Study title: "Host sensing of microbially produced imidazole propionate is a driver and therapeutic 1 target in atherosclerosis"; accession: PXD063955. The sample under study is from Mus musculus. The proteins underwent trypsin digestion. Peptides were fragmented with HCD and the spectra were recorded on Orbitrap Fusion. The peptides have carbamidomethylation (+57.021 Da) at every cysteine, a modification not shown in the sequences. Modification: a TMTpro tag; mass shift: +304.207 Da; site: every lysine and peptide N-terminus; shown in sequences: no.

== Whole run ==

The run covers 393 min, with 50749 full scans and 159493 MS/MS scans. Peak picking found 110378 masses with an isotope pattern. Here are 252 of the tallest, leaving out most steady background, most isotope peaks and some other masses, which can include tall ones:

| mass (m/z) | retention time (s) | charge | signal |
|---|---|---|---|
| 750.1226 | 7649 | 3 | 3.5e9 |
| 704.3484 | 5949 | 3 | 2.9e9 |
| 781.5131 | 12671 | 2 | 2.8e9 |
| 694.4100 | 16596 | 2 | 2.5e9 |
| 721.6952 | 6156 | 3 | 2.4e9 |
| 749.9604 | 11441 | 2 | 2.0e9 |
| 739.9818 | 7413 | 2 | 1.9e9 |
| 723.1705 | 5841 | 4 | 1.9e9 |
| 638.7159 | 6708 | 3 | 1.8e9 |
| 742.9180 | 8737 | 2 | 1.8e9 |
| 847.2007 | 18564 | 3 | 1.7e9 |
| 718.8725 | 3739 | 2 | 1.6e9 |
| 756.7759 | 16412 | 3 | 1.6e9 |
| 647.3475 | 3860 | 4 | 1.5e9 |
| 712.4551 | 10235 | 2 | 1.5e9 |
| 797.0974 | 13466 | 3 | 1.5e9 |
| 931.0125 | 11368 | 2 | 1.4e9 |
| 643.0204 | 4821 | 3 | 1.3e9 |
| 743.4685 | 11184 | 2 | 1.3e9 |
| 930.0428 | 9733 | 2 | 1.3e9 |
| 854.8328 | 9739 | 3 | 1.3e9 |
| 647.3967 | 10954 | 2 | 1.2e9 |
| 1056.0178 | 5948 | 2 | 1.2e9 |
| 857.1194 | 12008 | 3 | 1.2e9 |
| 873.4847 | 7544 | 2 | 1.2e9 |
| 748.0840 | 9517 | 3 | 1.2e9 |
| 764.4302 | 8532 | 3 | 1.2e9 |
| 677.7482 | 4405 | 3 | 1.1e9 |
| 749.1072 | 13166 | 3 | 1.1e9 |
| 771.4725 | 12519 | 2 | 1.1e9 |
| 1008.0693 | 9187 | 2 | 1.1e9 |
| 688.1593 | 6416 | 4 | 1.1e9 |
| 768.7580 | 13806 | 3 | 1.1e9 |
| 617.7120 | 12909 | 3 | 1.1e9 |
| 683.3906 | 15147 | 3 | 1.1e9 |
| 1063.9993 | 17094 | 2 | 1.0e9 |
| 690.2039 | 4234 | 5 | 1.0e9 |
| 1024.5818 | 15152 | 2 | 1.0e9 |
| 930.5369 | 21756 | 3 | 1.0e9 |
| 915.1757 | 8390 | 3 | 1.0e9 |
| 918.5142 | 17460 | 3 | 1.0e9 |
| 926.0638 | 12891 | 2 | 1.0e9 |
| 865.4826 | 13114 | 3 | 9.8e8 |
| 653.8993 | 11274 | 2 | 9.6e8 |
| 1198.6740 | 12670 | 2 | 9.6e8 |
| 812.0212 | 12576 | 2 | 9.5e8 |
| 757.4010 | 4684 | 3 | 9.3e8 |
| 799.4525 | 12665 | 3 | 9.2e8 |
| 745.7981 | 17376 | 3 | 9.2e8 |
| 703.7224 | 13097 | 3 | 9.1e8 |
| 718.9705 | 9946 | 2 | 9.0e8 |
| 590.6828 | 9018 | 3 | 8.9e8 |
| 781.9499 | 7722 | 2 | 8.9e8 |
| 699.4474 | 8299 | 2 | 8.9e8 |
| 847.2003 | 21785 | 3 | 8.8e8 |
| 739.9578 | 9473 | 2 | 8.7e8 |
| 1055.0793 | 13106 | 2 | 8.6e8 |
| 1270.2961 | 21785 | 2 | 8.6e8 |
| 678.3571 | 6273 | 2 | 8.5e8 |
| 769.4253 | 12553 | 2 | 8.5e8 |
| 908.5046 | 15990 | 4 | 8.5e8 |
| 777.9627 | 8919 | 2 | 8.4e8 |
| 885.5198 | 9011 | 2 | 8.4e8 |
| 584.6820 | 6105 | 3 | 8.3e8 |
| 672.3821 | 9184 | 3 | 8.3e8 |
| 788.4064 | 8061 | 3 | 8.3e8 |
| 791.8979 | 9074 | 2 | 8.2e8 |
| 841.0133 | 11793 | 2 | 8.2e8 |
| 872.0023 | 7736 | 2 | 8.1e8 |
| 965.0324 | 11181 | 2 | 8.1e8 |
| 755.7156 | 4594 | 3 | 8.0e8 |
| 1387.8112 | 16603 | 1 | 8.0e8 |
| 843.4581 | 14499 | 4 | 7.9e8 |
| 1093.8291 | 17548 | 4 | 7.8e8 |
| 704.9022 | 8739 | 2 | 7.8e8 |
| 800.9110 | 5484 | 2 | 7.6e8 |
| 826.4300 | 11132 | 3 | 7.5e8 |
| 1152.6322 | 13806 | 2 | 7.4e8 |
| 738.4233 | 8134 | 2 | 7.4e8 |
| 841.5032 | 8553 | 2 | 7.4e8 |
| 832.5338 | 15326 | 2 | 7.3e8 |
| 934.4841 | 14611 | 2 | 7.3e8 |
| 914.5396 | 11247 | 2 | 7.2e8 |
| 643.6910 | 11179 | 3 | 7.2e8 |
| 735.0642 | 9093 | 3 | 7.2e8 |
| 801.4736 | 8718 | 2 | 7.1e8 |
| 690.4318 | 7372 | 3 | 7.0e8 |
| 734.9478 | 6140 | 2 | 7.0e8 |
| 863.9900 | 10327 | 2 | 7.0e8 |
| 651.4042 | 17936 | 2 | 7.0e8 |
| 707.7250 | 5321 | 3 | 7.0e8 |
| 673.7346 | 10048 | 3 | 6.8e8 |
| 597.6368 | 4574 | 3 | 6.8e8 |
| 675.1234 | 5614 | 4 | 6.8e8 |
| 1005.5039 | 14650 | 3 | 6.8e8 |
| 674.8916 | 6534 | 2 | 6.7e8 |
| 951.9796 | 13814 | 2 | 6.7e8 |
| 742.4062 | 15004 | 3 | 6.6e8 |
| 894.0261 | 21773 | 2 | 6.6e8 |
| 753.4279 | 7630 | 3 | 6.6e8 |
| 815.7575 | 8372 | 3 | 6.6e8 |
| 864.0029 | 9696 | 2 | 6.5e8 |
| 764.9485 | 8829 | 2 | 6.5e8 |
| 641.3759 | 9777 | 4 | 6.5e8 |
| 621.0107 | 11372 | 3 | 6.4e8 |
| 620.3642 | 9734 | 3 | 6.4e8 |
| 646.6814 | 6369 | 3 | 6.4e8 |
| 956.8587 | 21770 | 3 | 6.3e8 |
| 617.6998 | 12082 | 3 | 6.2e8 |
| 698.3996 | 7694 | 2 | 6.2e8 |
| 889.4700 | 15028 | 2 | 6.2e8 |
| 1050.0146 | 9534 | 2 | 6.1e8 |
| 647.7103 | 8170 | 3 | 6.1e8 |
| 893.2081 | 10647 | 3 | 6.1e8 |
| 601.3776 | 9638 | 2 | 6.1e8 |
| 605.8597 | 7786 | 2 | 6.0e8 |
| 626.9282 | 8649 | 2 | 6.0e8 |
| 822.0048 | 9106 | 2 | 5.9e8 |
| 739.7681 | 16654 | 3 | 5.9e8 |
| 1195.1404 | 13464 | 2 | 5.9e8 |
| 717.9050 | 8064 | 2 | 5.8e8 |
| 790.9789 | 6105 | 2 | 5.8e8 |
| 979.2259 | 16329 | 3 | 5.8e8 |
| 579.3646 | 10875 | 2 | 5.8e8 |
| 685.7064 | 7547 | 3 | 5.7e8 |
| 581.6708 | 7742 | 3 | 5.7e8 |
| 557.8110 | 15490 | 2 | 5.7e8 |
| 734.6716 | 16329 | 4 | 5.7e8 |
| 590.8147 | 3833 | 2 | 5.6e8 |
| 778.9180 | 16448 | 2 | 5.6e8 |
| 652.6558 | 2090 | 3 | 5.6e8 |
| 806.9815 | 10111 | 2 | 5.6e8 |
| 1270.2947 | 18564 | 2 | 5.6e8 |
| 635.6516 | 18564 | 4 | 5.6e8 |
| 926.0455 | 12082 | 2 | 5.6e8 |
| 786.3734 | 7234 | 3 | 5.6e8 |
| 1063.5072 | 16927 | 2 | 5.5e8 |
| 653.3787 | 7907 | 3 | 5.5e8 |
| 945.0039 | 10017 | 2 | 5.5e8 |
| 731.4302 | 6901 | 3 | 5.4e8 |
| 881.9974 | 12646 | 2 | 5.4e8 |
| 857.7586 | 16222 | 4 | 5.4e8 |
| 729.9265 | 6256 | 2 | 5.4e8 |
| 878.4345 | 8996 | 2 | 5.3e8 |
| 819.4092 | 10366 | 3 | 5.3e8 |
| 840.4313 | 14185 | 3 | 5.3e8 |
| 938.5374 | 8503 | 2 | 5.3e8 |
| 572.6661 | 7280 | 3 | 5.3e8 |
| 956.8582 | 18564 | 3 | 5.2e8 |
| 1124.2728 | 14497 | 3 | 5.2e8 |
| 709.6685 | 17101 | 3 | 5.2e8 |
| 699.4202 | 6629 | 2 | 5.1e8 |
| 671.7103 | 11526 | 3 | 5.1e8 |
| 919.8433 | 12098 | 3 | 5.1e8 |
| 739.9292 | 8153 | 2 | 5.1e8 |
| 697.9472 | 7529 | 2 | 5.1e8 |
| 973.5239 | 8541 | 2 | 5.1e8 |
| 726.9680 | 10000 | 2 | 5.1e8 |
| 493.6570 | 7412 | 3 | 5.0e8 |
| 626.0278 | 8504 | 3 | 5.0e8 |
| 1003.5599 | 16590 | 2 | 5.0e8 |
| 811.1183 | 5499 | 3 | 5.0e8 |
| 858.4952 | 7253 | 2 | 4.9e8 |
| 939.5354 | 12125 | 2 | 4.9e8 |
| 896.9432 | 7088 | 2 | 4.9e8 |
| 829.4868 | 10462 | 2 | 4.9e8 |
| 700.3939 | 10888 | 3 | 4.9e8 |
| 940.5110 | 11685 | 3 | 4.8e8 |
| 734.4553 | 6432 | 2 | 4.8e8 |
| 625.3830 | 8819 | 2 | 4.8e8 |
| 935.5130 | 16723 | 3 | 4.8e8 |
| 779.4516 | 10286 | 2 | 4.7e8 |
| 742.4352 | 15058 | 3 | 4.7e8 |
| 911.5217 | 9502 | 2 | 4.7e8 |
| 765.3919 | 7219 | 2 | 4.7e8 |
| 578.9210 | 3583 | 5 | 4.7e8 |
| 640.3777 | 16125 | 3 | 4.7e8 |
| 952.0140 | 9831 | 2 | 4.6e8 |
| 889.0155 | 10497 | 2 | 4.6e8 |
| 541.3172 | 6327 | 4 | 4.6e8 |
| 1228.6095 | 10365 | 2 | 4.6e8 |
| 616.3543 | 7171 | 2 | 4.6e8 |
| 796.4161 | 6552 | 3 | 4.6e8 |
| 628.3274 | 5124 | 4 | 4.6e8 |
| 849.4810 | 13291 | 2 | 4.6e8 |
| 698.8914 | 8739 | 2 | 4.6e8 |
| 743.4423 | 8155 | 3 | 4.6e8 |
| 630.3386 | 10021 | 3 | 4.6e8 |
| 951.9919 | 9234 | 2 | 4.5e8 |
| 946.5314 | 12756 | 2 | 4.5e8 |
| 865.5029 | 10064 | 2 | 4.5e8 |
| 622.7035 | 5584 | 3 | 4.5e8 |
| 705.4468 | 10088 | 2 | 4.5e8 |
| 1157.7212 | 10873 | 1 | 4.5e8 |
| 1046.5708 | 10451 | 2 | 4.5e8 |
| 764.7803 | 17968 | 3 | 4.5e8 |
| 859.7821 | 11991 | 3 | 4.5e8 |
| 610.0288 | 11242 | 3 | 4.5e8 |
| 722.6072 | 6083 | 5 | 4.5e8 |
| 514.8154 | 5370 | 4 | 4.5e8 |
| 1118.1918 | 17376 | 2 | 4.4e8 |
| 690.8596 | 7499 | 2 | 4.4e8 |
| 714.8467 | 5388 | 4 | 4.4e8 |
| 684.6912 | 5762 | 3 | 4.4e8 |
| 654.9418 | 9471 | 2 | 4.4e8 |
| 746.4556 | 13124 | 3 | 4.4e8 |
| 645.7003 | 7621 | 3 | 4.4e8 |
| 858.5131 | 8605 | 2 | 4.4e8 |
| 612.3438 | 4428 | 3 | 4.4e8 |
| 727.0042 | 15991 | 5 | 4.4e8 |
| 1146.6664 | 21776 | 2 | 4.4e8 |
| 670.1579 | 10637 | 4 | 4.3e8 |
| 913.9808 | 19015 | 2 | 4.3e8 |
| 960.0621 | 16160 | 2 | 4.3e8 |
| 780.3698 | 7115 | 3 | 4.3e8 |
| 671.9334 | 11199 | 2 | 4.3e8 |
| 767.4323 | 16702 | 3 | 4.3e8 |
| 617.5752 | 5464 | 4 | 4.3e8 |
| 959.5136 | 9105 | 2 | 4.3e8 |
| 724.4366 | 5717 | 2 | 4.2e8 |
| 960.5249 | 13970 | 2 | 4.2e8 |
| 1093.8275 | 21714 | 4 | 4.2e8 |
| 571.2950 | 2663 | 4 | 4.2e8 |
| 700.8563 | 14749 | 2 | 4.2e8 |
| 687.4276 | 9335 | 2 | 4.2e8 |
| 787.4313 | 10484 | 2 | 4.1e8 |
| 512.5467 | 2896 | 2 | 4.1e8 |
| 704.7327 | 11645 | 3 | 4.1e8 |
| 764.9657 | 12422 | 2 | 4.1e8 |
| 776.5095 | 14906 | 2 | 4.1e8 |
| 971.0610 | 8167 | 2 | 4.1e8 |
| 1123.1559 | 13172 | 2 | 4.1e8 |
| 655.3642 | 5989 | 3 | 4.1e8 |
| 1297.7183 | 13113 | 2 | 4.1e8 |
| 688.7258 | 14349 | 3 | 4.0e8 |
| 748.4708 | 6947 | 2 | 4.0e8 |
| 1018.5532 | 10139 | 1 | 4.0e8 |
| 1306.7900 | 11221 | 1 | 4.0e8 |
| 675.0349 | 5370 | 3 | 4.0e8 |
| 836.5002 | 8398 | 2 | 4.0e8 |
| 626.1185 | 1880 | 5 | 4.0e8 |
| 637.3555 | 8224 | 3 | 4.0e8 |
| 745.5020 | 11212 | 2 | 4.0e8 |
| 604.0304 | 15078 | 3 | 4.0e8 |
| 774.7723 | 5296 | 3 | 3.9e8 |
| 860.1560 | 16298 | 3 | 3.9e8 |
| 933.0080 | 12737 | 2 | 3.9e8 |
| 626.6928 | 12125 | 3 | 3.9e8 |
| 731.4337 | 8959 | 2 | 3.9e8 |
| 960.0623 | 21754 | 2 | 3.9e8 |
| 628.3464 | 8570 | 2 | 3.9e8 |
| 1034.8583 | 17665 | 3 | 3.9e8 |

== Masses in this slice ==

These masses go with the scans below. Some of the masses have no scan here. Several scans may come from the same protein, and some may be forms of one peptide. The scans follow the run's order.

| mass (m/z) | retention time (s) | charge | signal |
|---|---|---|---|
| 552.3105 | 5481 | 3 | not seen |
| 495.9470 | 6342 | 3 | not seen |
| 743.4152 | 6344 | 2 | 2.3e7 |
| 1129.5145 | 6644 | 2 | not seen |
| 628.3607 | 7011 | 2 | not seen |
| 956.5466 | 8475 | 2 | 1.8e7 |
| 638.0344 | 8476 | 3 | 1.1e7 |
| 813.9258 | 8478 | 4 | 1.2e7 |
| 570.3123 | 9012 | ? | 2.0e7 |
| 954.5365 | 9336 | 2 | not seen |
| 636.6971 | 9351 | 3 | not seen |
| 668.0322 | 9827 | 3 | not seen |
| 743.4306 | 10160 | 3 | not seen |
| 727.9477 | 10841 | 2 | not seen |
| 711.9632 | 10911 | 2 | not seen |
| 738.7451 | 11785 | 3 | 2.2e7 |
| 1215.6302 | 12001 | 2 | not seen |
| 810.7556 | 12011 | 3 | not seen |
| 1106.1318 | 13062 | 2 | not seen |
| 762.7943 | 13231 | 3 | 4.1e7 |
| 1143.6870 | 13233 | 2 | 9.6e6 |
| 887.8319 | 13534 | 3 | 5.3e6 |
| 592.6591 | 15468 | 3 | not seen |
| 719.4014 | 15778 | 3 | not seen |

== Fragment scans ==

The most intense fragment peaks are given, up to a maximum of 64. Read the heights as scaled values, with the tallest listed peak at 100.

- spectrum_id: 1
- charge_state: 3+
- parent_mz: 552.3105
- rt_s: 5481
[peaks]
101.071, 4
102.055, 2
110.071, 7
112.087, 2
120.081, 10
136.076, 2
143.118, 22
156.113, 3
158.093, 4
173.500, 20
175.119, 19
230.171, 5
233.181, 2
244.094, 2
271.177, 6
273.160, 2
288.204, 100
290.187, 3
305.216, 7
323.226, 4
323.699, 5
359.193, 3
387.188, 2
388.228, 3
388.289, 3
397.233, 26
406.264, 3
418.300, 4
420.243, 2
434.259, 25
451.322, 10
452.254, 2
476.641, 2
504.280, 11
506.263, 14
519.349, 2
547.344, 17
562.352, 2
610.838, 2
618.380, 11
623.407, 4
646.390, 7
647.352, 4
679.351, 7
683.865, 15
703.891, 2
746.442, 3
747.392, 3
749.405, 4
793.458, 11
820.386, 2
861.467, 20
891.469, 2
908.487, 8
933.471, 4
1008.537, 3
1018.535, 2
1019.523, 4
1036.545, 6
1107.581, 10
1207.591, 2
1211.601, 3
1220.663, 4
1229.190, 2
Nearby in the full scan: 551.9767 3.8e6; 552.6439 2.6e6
Assignment: EALQYFYFLR at M+1 (moderate)
Source protein: Nuclear pore complex protein Nup93 (Nup93, Q8BJ71), if the peptide is right
Peak labels: 175.119 is y1, 288.204 is y2, 908.487 is y6, 1036.545 is y7, 1220.663 is y9, 610.838 is y9^2, 434.259 is b1, 618.380 is b3, 746.442 is b4, 158.093 is y1-17, 271.177 is y2-17, 1019.523 is y7-17, 406.264 is a1, 101.071 is immonium Q, 102.055 is immonium E, 112.087 is immonium R-17, 120.081 is immonium F, 136.076 is immonium Y, 305.216 is intact tag

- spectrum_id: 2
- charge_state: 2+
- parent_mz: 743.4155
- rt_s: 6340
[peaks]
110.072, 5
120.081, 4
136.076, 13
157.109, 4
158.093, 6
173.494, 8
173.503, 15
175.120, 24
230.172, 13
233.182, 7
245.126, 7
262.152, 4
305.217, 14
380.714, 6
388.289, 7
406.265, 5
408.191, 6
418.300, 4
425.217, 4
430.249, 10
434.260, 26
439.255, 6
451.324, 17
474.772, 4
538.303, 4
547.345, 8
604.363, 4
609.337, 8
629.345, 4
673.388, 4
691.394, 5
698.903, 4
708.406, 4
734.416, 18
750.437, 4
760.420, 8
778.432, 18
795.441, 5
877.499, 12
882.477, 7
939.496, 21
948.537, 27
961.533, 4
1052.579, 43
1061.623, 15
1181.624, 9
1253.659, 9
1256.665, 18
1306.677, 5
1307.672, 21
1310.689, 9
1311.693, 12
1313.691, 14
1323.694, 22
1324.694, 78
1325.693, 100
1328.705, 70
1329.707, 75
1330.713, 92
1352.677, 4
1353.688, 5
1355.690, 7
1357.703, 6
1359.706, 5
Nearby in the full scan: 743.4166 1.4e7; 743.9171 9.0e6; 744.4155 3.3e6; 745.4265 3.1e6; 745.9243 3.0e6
Assignment: ELGSSVALYSR (very strong)
Source protein: Heat shock protein 75 kDa, mitochondrial (Trap1, Q9CQN1)
Peak labels: 175.120 is y1, 262.152 is y2, 425.217 is y3, 538.303 is y4, 609.337 is y5, 708.406 is y6, 795.441 is y7, 882.477 is y8, 939.496 is y9, 1052.579 is y10, 434.260 is b1, 547.345 is b2, 604.363 is b3, 691.394 is b4, 778.432 is b5, 877.499 is b6, 948.537 is b7, 1061.623 is b8, 157.109 is y1-18, 158.093 is y1-17, 245.126 is y2-17, 408.191 is y3-17, 673.388 is b4-18, 760.420 is b5-18, 406.265 is a1, 750.437 is a5, 734.416 is parent-18^2, 136.076 is immonium Y, 305.217 is intact tag

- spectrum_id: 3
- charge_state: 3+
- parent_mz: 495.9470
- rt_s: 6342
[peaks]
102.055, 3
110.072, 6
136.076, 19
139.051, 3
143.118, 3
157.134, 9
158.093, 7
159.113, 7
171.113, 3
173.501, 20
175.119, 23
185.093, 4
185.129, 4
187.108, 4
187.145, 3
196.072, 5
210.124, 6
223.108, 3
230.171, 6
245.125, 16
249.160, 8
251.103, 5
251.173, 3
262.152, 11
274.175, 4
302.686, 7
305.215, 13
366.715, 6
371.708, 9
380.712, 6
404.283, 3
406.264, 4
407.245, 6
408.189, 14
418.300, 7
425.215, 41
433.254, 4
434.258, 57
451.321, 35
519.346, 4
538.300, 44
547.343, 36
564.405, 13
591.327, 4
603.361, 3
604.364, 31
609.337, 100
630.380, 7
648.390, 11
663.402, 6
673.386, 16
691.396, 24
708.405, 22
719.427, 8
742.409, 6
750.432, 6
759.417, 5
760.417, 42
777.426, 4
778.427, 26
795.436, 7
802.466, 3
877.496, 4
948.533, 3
The same neutral mass as scan 2, in a different charge state and at about the same time. Shared peaks include that scan's b7, y1, y2, y3, y4, y5, y6 and y7.
Assignment: ELGSSVALYSR (very strong)
Source protein: Heat shock protein 75 kDa, mitochondrial (Trap1, Q9CQN1)
Peak labels: 175.119 is y1, 262.152 is y2, 425.215 is y3, 538.300 is y4, 609.337 is y5, 708.405 is y6, 795.436 is y7, 434.258 is b1, 547.343 is b2, 604.364 is b3, 691.396 is b4, 778.427 is b5, 877.496 is b6, 948.533 is b7, 158.093 is y1-17, 245.125 is y2-17, 408.189 is y3-17, 591.327 is y5-18, 777.426 is y7-18, 673.386 is b4-18, 760.417 is b5-18, 406.264 is a1, 519.346 is a2, 663.402 is a4, 750.432 is a5, 143.118 is int LG-28, 157.134 is int AL-28, 159.113 is int SV-28, 171.113 is int LG, 185.129 is int AL, 187.108 is int SV, 223.108 is int YS-28, 251.103 is int YS, 102.055 is immonium E, 136.076 is immonium Y, 305.215 is intact tag

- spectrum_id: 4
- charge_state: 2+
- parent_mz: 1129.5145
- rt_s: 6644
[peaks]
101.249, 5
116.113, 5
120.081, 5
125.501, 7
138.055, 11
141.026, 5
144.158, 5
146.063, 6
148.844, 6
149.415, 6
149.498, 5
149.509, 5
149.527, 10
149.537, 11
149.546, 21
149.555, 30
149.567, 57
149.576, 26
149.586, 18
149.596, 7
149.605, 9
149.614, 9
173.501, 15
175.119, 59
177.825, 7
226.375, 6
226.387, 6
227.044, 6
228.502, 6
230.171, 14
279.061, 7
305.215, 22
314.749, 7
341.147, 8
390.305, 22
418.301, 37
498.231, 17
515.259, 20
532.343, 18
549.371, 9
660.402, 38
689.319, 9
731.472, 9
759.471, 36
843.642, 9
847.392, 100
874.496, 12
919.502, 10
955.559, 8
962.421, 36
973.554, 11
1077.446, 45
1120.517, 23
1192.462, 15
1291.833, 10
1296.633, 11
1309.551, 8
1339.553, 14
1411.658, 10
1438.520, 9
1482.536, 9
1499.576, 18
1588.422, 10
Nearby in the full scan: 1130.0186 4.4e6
Assignment: LNQVCFDDDGTSSPQDR (very strong)
Source protein: Nuclear pore complex protein Nup93 (Nup93, Q8BJ71)
Peak labels: 175.119 is y1, 515.259 is y4, 689.319 is y6, 847.392 is y8, 962.421 is y9, 1077.446 is y10, 1192.462 is y11, 1339.553 is y12, 1499.576 is y13, 418.301 is b1, 532.343 is b2, 660.402 is b3, 759.471 is b4, 919.502 is b5, 1296.633 is b8, 1411.658 is b9, 498.231 is y4-17, 1482.536 is y13-17, 390.305 is a1, 731.472 is a4, 1120.517 is parent-18^2, 341.147 is int PQD, 120.081 is immonium F, 305.215 is intact tag

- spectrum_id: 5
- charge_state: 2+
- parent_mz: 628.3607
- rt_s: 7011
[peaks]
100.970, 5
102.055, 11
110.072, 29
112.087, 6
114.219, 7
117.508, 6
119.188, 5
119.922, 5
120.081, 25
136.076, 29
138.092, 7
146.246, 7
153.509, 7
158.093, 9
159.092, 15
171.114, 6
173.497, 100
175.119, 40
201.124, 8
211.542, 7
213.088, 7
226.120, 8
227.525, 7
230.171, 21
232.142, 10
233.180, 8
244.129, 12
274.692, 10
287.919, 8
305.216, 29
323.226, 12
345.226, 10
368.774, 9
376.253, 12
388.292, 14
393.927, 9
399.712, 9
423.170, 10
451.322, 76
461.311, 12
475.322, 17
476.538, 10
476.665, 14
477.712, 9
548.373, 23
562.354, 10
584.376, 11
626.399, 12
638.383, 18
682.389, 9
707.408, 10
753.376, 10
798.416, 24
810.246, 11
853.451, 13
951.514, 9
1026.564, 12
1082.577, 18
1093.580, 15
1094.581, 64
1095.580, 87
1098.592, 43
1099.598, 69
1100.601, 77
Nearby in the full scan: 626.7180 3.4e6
Assignment: AVYCIIGR (strong)
Source protein: Nuclear pore complex protein Nup93 (Nup93, Q8BJ71)
Peak labels: 175.119 is y1, 232.142 is y2, 345.226 is y3, 376.253 is b1, 475.322 is b2, 638.383 is b3, 798.416 is b4, 158.093 is y1-17, 112.087 is immonium R-17, 136.076 is immonium Y, 305.216 is intact tag

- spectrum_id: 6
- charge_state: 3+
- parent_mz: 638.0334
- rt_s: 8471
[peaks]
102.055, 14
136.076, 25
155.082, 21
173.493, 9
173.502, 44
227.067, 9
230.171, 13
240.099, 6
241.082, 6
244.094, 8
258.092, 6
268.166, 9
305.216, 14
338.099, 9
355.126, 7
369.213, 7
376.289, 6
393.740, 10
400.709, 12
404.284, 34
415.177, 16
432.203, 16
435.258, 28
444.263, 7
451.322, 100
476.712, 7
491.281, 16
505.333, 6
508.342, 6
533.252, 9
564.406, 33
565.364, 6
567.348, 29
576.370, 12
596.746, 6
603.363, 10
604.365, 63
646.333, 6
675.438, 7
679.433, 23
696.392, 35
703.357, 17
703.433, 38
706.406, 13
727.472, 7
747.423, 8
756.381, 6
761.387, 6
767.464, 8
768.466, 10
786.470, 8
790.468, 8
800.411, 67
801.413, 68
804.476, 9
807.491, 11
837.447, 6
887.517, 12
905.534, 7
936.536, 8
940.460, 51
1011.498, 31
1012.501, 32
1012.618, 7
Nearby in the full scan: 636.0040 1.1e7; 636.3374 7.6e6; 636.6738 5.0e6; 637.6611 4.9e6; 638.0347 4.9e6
Assignment: EGIVTTAEQDIK (very strong)
Source protein: Heat shock protein 75 kDa, mitochondrial (Trap1, Q9CQN1)
Peak labels: 451.322 is y1, 564.406 is y2, 679.433 is y3, 807.491 is y4, 936.536 is y5, 491.281 is b2, 604.365 is b3, 703.433 is b4, 804.476 is b5, 905.534 is b6, 790.468 is y4-17, 786.470 is b5-18, 887.517 is b6-18, 576.370 is a3, 675.438 is a4, 102.055 is immonium E, 305.216 is intact tag

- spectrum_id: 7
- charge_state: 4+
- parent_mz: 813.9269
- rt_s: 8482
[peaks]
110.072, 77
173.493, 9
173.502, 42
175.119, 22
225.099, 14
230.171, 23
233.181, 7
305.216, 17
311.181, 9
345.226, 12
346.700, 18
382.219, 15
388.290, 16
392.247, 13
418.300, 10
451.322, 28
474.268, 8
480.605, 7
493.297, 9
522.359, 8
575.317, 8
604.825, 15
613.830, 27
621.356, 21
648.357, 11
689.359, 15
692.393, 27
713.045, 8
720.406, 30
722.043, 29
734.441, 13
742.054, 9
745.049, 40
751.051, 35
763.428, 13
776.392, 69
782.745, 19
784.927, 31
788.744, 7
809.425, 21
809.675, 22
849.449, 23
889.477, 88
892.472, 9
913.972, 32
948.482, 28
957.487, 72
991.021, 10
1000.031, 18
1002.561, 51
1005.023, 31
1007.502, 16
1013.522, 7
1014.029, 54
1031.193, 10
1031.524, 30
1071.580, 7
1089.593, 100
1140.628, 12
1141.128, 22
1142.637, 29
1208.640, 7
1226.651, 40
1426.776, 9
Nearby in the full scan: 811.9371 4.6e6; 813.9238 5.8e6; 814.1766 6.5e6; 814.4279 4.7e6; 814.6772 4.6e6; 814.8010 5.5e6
Assignment: STQAAEDKEEESLHSIISNTEAVR (very strong)
Source protein: Heat shock protein 75 kDa, mitochondrial (Trap1, Q9CQN1)
Peak labels: 175.119 is y1, 345.226 is y3, 474.268 is y4, 575.317 is y5, 689.359 is y6, 776.392 is y7, 889.477 is y8, 1002.561 is y9, 1089.593 is y10, 1226.651 is y11, 613.830 is y11^2, 1426.776 is y13, 392.247 is b1, 493.297 is b2, 621.356 is b3, 692.393 is b4, 763.428 is b5, 892.472 is b6, 1007.502 is b7, 720.406 is b8^2, 784.927 is b9^2, 849.449 is b10^2, 913.972 is b11^2, 957.487 is b12^2, 1014.029 is b13^2, 722.043 is b14^3, 751.051 is b15^3, 788.744 is b16^3, 1071.580 is y10-18, 1208.640 is y11-18, 604.825 is y11-18^2, 948.482 is b12-18^2, 1005.023 is b13-18^2, 809.425 is parent-18^4, 809.675 is parent-17^4, 225.099 is int HS, 110.072 is immonium H, 305.216 is intact tag

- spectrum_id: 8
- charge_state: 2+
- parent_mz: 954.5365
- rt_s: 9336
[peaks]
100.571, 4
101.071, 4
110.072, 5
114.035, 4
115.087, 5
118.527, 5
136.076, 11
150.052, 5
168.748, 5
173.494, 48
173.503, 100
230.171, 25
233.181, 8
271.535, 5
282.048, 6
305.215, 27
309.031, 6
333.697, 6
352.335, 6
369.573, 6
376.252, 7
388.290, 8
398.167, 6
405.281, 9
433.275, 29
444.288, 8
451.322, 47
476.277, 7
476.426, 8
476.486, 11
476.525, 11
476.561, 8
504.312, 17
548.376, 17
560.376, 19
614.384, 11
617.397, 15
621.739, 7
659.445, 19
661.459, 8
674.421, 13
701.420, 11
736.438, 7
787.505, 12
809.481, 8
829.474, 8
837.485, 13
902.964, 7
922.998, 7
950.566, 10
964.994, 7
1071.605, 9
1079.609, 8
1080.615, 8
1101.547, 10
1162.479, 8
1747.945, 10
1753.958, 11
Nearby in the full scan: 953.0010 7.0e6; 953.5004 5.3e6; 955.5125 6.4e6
Assignment: QALGYLEQSYK (very strong)
Source protein: Nuclear pore complex protein Nup93 (Nup93, Q8BJ71)
Peak labels: 451.322 is y1, 614.384 is y2, 701.420 is y3, 829.474 is y4, 1071.605 is y6, 433.275 is b1, 504.312 is b2, 617.397 is b3, 674.421 is b4, 837.485 is b5, 950.566 is b6, 1079.609 is b7, 405.281 is a1, 101.071 is immonium Q, 136.076 is immonium Y, 305.215 is intact tag, 1080.615 is b7 iso1

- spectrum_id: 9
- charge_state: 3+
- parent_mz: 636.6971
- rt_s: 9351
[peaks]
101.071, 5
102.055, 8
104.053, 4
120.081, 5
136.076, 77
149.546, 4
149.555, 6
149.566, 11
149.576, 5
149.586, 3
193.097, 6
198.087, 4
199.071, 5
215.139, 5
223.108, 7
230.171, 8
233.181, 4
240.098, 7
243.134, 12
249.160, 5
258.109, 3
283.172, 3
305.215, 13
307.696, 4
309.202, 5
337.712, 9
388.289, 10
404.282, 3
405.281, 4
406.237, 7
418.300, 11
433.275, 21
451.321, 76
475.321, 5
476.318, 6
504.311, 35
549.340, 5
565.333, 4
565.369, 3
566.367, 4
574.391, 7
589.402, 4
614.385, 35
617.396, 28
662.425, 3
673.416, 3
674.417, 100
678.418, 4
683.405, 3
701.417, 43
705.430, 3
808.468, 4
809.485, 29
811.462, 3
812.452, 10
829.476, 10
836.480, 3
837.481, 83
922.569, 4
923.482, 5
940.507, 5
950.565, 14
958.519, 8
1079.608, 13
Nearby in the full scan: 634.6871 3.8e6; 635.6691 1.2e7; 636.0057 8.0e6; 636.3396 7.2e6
The same neutral mass as scan 8, at another charge and at about the same time. Recurring here: that scan's b4, b5, b6, b7, y1, y2, y3 and y4.
Assignment: QALGYLEQSYK (very strong)
Source protein: Nuclear pore complex protein Nup93 (Nup93, Q8BJ71)
Peak labels: 451.321 is y1, 614.385 is y2, 307.696 is y2^2, 701.417 is y3, 829.476 is y4, 958.519 is y5, 433.275 is b1, 504.311 is b2, 617.396 is b3, 674.417 is b4, 837.481 is b5, 950.565 is b6, 1079.608 is b7, 683.405 is y3-18, 811.462 is y4-18, 812.452 is y4-17, 406.237 is y4-18^2, 940.507 is y5-18, 405.281 is a1, 476.318 is a2, 589.402 is a3, 809.485 is a5, 922.569 is a6, 215.139 is int LE-28, 240.098 is int EQ-18, 243.134 is int LE, 258.109 is int EQ, 101.071 is immonium Q, 102.055 is immonium E, 136.076 is immonium Y, 305.215 is intact tag

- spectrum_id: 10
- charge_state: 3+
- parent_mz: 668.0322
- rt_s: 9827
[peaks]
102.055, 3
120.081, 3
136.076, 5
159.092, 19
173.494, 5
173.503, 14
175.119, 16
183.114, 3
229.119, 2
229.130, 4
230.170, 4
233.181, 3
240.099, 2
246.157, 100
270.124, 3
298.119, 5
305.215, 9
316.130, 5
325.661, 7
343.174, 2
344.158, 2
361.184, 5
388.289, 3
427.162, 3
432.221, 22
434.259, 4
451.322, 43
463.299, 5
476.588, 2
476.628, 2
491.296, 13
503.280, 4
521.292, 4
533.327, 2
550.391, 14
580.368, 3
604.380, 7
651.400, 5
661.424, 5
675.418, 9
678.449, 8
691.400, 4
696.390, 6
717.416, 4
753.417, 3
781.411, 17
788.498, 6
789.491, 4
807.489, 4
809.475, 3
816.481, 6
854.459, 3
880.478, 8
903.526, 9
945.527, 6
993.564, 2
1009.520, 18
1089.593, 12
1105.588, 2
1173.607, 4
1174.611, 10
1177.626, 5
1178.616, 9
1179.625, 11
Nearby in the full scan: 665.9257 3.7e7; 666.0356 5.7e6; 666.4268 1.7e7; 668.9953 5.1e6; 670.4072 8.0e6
Assignment: ESM[Oxidation]LVEWEQVK (very strong)
Source protein: Nuclear pore complex protein Nup93 (Nup93, Q8BJ71)
Peak labels: 451.322 is y1, 550.391 is y2, 678.449 is y3, 807.489 is y4, 993.564 is y5, 434.259 is b1, 521.292 is b2, 781.411 is b4, 880.478 is b5, 1009.520 is b6, 661.424 is y3-17, 1105.588 is y6-17, 503.280 is b2-18, 717.416 is b4-64, 816.481 is b5-64, 945.527 is b6-64, 753.417 is a4, 102.055 is immonium E, 159.092 is immonium W, 305.215 is intact tag

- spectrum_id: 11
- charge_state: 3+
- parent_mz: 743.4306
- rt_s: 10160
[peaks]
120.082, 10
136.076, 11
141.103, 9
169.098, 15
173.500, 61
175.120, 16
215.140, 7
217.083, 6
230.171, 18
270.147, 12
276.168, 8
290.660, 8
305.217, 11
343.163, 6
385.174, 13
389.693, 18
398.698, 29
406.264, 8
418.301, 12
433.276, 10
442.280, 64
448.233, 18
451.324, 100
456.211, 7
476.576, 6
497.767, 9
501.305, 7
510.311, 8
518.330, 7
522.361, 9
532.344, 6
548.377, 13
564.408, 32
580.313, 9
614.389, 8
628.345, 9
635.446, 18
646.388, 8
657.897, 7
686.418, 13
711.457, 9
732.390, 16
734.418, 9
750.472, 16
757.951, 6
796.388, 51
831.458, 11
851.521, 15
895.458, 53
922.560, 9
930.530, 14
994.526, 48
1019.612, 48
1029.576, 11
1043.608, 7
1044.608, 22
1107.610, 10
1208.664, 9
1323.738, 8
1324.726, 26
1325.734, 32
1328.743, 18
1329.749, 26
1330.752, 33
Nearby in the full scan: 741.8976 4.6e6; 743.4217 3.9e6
Assignment: QM[Oxidation]TDVVLTPATDALK at M+1 (strong)
Source protein: Nuclear pore complex protein Nup93 (Nup93, Q8BJ71)
Peak labels: 451.324 is y1, 564.408 is y2, 635.446 is y3, 750.472 is y4, 851.521 is y5, 922.560 is y6, 1019.612 is y7, 510.311 is y7^2, 433.276 is b1, 580.313 is b2, 796.388 is b4, 895.458 is b5, 994.526 is b6, 1107.610 is b7, 1208.664 is b8, 501.305 is y7-18^2, 732.390 is b4-64, 831.458 is b5-64, 930.530 is b6-64, 1043.608 is b7-64, 270.147 is int TPA, 385.174 is int PATD, 456.211 is int PATDA, 305.217 is intact tag, 1044.608 is b7-64 iso1

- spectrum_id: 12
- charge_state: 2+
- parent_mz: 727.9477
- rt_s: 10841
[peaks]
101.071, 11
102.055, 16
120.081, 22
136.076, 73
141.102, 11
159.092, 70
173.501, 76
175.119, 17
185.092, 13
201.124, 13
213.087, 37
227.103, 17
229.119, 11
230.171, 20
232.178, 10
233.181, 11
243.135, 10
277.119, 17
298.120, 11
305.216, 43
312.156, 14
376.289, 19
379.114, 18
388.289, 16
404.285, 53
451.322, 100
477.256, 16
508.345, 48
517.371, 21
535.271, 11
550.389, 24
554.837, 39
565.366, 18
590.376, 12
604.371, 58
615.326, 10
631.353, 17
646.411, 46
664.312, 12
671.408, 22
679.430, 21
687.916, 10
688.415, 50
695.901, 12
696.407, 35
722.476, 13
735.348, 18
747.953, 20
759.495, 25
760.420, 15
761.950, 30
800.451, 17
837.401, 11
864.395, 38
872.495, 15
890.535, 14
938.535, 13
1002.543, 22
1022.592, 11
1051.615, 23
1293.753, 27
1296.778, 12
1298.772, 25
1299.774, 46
Assignment: VLELMNK (very strong)
Source protein: Nuclear pore complex protein Nup93 (Nup93, Q8BJ71)
Peak labels: 451.322 is y1, 565.366 is y2, 696.407 is y3, 938.535 is y5, 1051.615 is y6, 404.285 is b1, 517.371 is b2, 646.411 is b3, 759.495 is b4, 890.535 is b5, 376.289 is a1, 102.055 is immonium E, 305.216 is intact tag

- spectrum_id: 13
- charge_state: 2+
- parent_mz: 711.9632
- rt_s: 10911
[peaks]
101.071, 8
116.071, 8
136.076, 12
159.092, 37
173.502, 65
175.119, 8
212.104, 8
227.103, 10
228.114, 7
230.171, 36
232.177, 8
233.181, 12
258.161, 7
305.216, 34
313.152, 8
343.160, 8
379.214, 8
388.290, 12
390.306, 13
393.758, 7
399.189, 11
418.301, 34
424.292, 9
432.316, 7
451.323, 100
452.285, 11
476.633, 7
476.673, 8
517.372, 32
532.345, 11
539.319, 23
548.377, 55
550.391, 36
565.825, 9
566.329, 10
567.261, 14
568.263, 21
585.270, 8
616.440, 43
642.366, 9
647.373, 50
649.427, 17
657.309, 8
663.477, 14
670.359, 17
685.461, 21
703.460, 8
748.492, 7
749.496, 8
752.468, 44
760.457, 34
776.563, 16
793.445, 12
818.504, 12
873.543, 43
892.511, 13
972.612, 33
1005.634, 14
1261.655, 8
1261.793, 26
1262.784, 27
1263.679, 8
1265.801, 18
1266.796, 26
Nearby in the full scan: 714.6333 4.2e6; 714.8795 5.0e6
Assignment: LNDLLVK (strong)
Source protein: Heat shock protein 75 kDa, mitochondrial (Trap1, Q9CQN1) (or a close relative)
Peak labels: 451.323 is y1, 550.391 is y2, 663.477 is y3, 776.563 is y4, 1005.634 is y6, 418.301 is b1, 532.345 is b2, 647.373 is b3, 760.457 is b4, 873.543 is b5, 972.612 is b6, 390.306 is a1, 703.460 is parent-17^2, 305.216 is intact tag

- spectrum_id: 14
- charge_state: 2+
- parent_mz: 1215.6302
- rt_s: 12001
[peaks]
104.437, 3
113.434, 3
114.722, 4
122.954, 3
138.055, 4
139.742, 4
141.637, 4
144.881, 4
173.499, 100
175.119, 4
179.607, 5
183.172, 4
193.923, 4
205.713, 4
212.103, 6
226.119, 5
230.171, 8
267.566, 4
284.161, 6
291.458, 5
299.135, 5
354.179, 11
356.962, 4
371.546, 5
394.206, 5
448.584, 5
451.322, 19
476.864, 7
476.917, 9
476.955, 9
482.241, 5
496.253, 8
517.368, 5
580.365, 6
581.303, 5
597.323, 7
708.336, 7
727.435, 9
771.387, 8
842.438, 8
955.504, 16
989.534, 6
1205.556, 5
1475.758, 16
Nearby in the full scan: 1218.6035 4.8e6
Assignment: YESSALPAGQLTSLPDYASR (strong)
Source protein: Heat shock protein 75 kDa, mitochondrial (Trap1, Q9CQN1)
Peak labels: 175.119 is y1, 496.253 is y4, 708.336 is y6, 1475.758 is y14, 597.323 is b2, 771.387 is b4, 842.438 is b5, 955.504 is b6

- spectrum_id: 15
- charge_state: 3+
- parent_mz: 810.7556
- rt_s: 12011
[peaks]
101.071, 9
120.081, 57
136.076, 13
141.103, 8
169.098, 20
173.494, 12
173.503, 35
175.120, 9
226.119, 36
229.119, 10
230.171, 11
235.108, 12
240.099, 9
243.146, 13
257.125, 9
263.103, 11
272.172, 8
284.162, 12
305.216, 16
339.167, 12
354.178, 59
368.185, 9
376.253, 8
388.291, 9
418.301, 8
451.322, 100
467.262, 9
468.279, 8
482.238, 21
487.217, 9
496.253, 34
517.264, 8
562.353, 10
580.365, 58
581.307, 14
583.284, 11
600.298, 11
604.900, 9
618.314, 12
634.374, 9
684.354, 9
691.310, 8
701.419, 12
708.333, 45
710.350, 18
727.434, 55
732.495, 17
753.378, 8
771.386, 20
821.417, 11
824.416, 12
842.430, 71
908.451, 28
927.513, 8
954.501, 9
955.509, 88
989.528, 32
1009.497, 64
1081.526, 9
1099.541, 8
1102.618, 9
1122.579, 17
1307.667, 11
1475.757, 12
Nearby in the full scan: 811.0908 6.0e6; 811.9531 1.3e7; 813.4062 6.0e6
Same neutral mass as scan 14, at another charge and at about the same time. The peaks in common include scan 14's b4, b5, b6, y1, y4, y6 and y14.
Assignment: YESSALPAGQLTSLPDYASR (very strong)
Source protein: Heat shock protein 75 kDa, mitochondrial (Trap1, Q9CQN1)
Peak labels: 175.120 is y1, 496.253 is y4, 708.333 is y6, 821.417 is y7, 908.451 is y8, 1009.497 is y9, 1122.579 is y10, 1307.667 is y12, 1475.757 is y14, 468.279 is b1, 684.354 is b3, 771.386 is b4, 842.430 is b5, 955.509 is b6, 691.310 is y6-17, 753.378 is b4-18, 824.416 is b5-18, 927.513 is a6, 226.119 is int PAG, 257.125 is int AGQ, 354.178 is int PAGQ, 467.262 is int PAGQL, 101.071 is immonium Q, 136.076 is immonium Y, 305.216 is intact tag

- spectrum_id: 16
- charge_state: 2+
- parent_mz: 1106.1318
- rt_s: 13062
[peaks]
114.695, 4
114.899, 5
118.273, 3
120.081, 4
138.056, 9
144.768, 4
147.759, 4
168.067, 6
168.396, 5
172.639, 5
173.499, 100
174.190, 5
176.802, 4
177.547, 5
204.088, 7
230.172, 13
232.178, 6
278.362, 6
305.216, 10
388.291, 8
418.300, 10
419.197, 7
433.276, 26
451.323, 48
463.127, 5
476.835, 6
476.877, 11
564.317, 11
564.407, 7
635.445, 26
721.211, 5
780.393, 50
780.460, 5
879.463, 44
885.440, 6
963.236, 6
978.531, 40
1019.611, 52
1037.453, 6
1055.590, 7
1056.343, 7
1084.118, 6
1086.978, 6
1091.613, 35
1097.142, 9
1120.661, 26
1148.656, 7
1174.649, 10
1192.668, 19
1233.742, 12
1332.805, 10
Assignment: QMTDVVLTPATDALK (very strong)
Source protein: Nuclear pore complex protein Nup93 (Nup93, Q8BJ71)
Peak labels: 451.323 is y1, 564.407 is y2, 635.445 is y3, 1019.611 is y7, 1120.661 is y8, 1233.742 is y9, 1332.805 is y10, 433.276 is b1, 564.317 is b2, 780.393 is b4, 879.463 is b5, 978.531 is b6, 1091.613 is b7, 1192.668 is b8, 1174.649 is b8-18, 1097.142 is parent-18^2, 305.216 is intact tag

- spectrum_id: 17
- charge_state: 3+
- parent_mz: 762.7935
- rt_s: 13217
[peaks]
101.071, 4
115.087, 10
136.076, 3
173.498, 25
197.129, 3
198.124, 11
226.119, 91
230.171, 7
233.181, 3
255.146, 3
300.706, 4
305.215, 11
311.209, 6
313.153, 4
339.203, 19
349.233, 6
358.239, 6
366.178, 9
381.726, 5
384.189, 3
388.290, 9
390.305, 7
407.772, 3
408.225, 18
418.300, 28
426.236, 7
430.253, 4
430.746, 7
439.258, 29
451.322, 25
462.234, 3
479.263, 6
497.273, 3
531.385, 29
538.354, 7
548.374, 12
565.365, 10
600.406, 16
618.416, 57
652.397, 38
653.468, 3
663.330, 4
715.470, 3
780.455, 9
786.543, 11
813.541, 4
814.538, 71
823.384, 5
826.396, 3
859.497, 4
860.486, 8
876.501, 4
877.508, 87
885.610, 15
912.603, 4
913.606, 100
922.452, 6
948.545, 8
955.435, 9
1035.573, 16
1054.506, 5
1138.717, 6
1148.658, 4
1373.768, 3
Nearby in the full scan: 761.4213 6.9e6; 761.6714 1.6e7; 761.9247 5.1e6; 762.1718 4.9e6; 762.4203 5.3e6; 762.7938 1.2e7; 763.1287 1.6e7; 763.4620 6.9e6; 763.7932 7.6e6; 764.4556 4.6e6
Assignment: LLSPVVPQISAPQSNK (very strong)
Source protein: Nuclear pore complex protein Nup93 (Nup93, Q8BJ71)
Peak labels: 451.322 is y1, 565.365 is y2, 652.397 is y3, 780.455 is y4, 877.508 is y5, 439.258 is y5^2, 948.545 is y6, 1035.573 is y7, 1148.658 is y8, 1373.768 is y10, 418.300 is b1, 531.385 is b2, 618.416 is b3, 715.470 is b4, 814.538 is b5, 913.606 is b6, 1138.717 is b8, 381.726 is y4-18^2, 859.497 is y5-18, 860.486 is y5-17, 430.253 is y5-18^2, 430.746 is y5-17^2, 600.406 is b3-18, 390.305 is a1, 786.543 is a5, 885.610 is a6, 197.129 is int PV, 198.124 is int PQ-28, 226.119 is int PQ, 313.153 is int PQS, 339.203 is int PQI, 384.189 is int SAPQ, 426.236 is int PQIS, 497.273 is int PQISA, 101.071 is immonium Q, 305.215 is intact tag

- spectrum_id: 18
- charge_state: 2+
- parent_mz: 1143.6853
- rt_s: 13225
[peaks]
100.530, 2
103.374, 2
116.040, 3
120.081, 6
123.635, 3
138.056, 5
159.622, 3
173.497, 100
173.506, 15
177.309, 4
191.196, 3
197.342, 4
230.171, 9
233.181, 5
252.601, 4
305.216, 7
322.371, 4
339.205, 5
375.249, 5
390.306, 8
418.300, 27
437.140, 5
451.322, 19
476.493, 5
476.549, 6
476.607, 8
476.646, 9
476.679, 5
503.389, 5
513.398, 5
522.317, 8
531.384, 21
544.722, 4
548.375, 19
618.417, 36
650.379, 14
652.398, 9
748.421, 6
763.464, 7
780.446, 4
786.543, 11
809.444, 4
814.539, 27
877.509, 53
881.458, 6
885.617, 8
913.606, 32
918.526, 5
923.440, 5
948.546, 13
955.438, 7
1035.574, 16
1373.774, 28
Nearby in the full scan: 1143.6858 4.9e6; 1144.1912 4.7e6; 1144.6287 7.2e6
The same neutral mass as scan 17, in a different charge state and at about the same time. Recurring here: that scan's b5, b6, y1, y3, y5, y6, y7 and y10.
Assignment: LLSPVVPQISAPQSNK (very strong)
Source protein: Nuclear pore complex protein Nup93 (Nup93, Q8BJ71)
Peak labels: 451.322 is y1, 652.398 is y3, 877.509 is y5, 948.546 is y6, 1035.574 is y7, 1373.774 is y10, 418.300 is b1, 531.384 is b2, 618.417 is b3, 814.539 is b5, 913.606 is b6, 390.306 is a1, 503.389 is a2, 786.543 is a5, 885.617 is a6, 339.205 is int PQI, 305.216 is intact tag

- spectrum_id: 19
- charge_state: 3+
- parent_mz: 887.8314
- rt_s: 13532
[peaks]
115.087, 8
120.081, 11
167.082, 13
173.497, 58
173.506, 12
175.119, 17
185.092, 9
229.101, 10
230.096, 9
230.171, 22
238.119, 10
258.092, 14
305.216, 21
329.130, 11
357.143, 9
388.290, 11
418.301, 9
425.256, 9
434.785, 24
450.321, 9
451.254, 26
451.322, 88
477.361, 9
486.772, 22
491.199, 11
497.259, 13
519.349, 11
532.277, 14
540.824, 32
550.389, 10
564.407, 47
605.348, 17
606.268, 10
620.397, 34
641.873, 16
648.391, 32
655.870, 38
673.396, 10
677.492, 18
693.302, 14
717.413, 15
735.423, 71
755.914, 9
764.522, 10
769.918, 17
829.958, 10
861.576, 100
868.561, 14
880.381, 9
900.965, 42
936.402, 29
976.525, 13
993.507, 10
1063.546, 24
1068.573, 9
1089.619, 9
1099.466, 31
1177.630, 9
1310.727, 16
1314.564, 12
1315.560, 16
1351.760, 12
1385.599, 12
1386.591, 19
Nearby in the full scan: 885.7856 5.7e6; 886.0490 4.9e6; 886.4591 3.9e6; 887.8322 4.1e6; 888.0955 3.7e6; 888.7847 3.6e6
Assignment: MKPDETPMFDPSLLK (very strong)
Source protein: Glucosamine 6-phosphate N-acetyltransferase (Gnpnat1, Q9JK38)
Peak labels: 451.322 is y1, 564.407 is y2, 677.492 is y3, 764.522 is y4, 861.576 is y5, 1351.760 is y9, 868.561 is b2, 434.785 is b2^2, 540.824 is b4^2, 605.348 is b5^2, 1310.727 is b6, 655.870 is b6^2, 769.918 is b8^2, 900.965 is b10^2, 491.199 is int PMFD, 120.081 is immonium F, 305.216 is intact tag
Likely interfering peptide: LTESPCALVASQYGWSGNMER [z=3] - 175.119 is y1, 519.349 is b2, 606.268 is y5, 648.391 is b3, 693.302 is y6, 735.423 is b4, 936.402 is y8, 1063.546 is b7, 1099.466 is y9, 1314.564 is y11, 1385.599 is y12

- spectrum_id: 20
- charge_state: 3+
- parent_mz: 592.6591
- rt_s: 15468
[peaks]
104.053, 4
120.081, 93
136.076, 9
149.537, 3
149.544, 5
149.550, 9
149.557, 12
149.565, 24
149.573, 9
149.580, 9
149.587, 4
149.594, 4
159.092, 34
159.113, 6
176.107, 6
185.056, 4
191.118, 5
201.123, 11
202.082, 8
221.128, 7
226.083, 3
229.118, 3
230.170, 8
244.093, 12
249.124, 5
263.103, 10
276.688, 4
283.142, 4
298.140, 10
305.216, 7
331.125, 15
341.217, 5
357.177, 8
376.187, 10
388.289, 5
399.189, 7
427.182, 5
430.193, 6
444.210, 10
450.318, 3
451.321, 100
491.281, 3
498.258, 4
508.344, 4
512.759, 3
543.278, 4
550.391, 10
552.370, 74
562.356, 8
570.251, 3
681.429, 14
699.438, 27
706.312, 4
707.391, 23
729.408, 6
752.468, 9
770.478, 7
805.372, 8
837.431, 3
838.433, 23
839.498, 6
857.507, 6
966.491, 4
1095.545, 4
Assignment: SISDMWAMVK (very strong)
Source protein: Nuclear pore complex protein Nup93 (Nup93, Q8BJ71)
Peak labels: 451.321 is y1, 550.391 is y2, 681.429 is y3, 341.217 is y3^2, 752.468 is y4, 707.391 is b4, 838.433 is b5, 1095.545 is b7, 104.053 is immonium M, 159.092 is immonium W, 305.216 is intact tag

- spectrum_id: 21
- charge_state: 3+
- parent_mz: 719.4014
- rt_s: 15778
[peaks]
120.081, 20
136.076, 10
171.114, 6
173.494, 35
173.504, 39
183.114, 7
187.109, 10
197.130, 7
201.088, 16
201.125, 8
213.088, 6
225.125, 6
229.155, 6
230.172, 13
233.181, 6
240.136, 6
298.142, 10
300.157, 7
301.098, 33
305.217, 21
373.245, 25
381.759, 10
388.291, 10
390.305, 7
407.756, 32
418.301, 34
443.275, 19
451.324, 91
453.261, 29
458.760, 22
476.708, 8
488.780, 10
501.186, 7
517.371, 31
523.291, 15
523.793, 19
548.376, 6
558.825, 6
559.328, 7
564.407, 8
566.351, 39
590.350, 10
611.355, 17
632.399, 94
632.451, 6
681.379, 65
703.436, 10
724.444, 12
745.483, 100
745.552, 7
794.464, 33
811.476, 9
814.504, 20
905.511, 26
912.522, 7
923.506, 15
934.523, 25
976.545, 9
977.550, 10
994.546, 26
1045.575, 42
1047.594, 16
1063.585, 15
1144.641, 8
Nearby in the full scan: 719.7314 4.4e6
Assignment: LVDLCASVAELDDK (strong)
Source protein: Nuclear pore complex protein Nup93 (Nup93, Q8BJ71)
Peak labels: 451.324 is y1, 566.351 is y2, 681.379 is y3, 794.464 is y4, 923.506 is y5, 994.546 is y6, 418.301 is b1, 517.371 is b2, 632.399 is b3, 745.483 is b4, 905.511 is b5, 976.545 is b6, 1063.585 is b7, 1045.575 is b7-18, 1144.641 is b8-18, 390.305 is a1, 171.114 is int VA, 187.109 is int SV, 201.088 is int AE, 300.157 is int VAE, 305.217 is intact tag, 977.550 is b6 iso1

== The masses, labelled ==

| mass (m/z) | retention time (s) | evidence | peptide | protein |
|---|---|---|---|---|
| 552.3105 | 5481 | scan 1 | EALQYFYFLR at M+1 (uncertain) | Nup93, if the peptide is right |
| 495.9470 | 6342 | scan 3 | ELGSSVALYSR | Trap1 |
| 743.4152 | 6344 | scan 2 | ELGSSVALYSR | Trap1 |
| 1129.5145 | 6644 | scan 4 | LNQVCFDDDGTSSPQDR | Nup93 |
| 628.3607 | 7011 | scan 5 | AVYCIIGR | Nup93 |
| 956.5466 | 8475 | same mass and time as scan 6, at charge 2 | EGIVTTAEQDIK | Trap1 |
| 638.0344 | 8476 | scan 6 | EGIVTTAEQDIK | Trap1 |
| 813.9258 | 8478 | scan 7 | STQAAEDKEEESLHSIISNTEAVR | Trap1 |
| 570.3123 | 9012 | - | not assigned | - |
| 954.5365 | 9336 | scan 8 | QALGYLEQSYK | Nup93 |
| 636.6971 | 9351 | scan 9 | QALGYLEQSYK | Nup93 |
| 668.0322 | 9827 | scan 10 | ESM[Oxidation]LVEWEQVK | Nup93 |
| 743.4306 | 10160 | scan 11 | QM[Oxidation]TDVVLTPATDALK at M+1 | Nup93 |
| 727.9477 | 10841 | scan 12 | VLELMNK | Nup93 |
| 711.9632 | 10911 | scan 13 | LNDLLVK | Trap1 (or a close relative) |
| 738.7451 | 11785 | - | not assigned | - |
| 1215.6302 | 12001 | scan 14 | YESSALPAGQLTSLPDYASR | Trap1 |
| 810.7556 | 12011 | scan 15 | YESSALPAGQLTSLPDYASR | Trap1 |
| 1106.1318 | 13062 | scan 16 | QMTDVVLTPATDALK | Nup93 |
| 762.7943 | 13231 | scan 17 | LLSPVVPQISAPQSNK | Nup93 |
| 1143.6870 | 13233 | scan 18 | LLSPVVPQISAPQSNK | Nup93 |
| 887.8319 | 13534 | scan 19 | MKPDETPMFDPSLLK | Gnpnat1 |
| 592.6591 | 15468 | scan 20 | SISDMWAMVK | Nup93 |
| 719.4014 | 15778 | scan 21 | LVDLCASVAELDDK | Nup93 |

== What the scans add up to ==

- Scans 2, 3, 6, 7, 13, 14 and 15: 5 peptides of Heat shock protein 75 kDa, mitochondrial (Trap1, Q9CQN1). These scans cover residues 61-84, 360-370, 452-463, 472-491 and 695-701 of its 706 residues. 1 of the peptides could also come from a close relative.
- Scans 4, 5, 8, 9, 10, 11, 12, 16, 17, 18, 20 and 21: 9 peptides of Nuclear pore complex protein Nup93 (Nup93, Q8BJ71). These scans cover residues 131-141, 205-243, 257-267, 389-396, 418-434 and 638-660 of its 819 residues. Scan 1 may belong here too.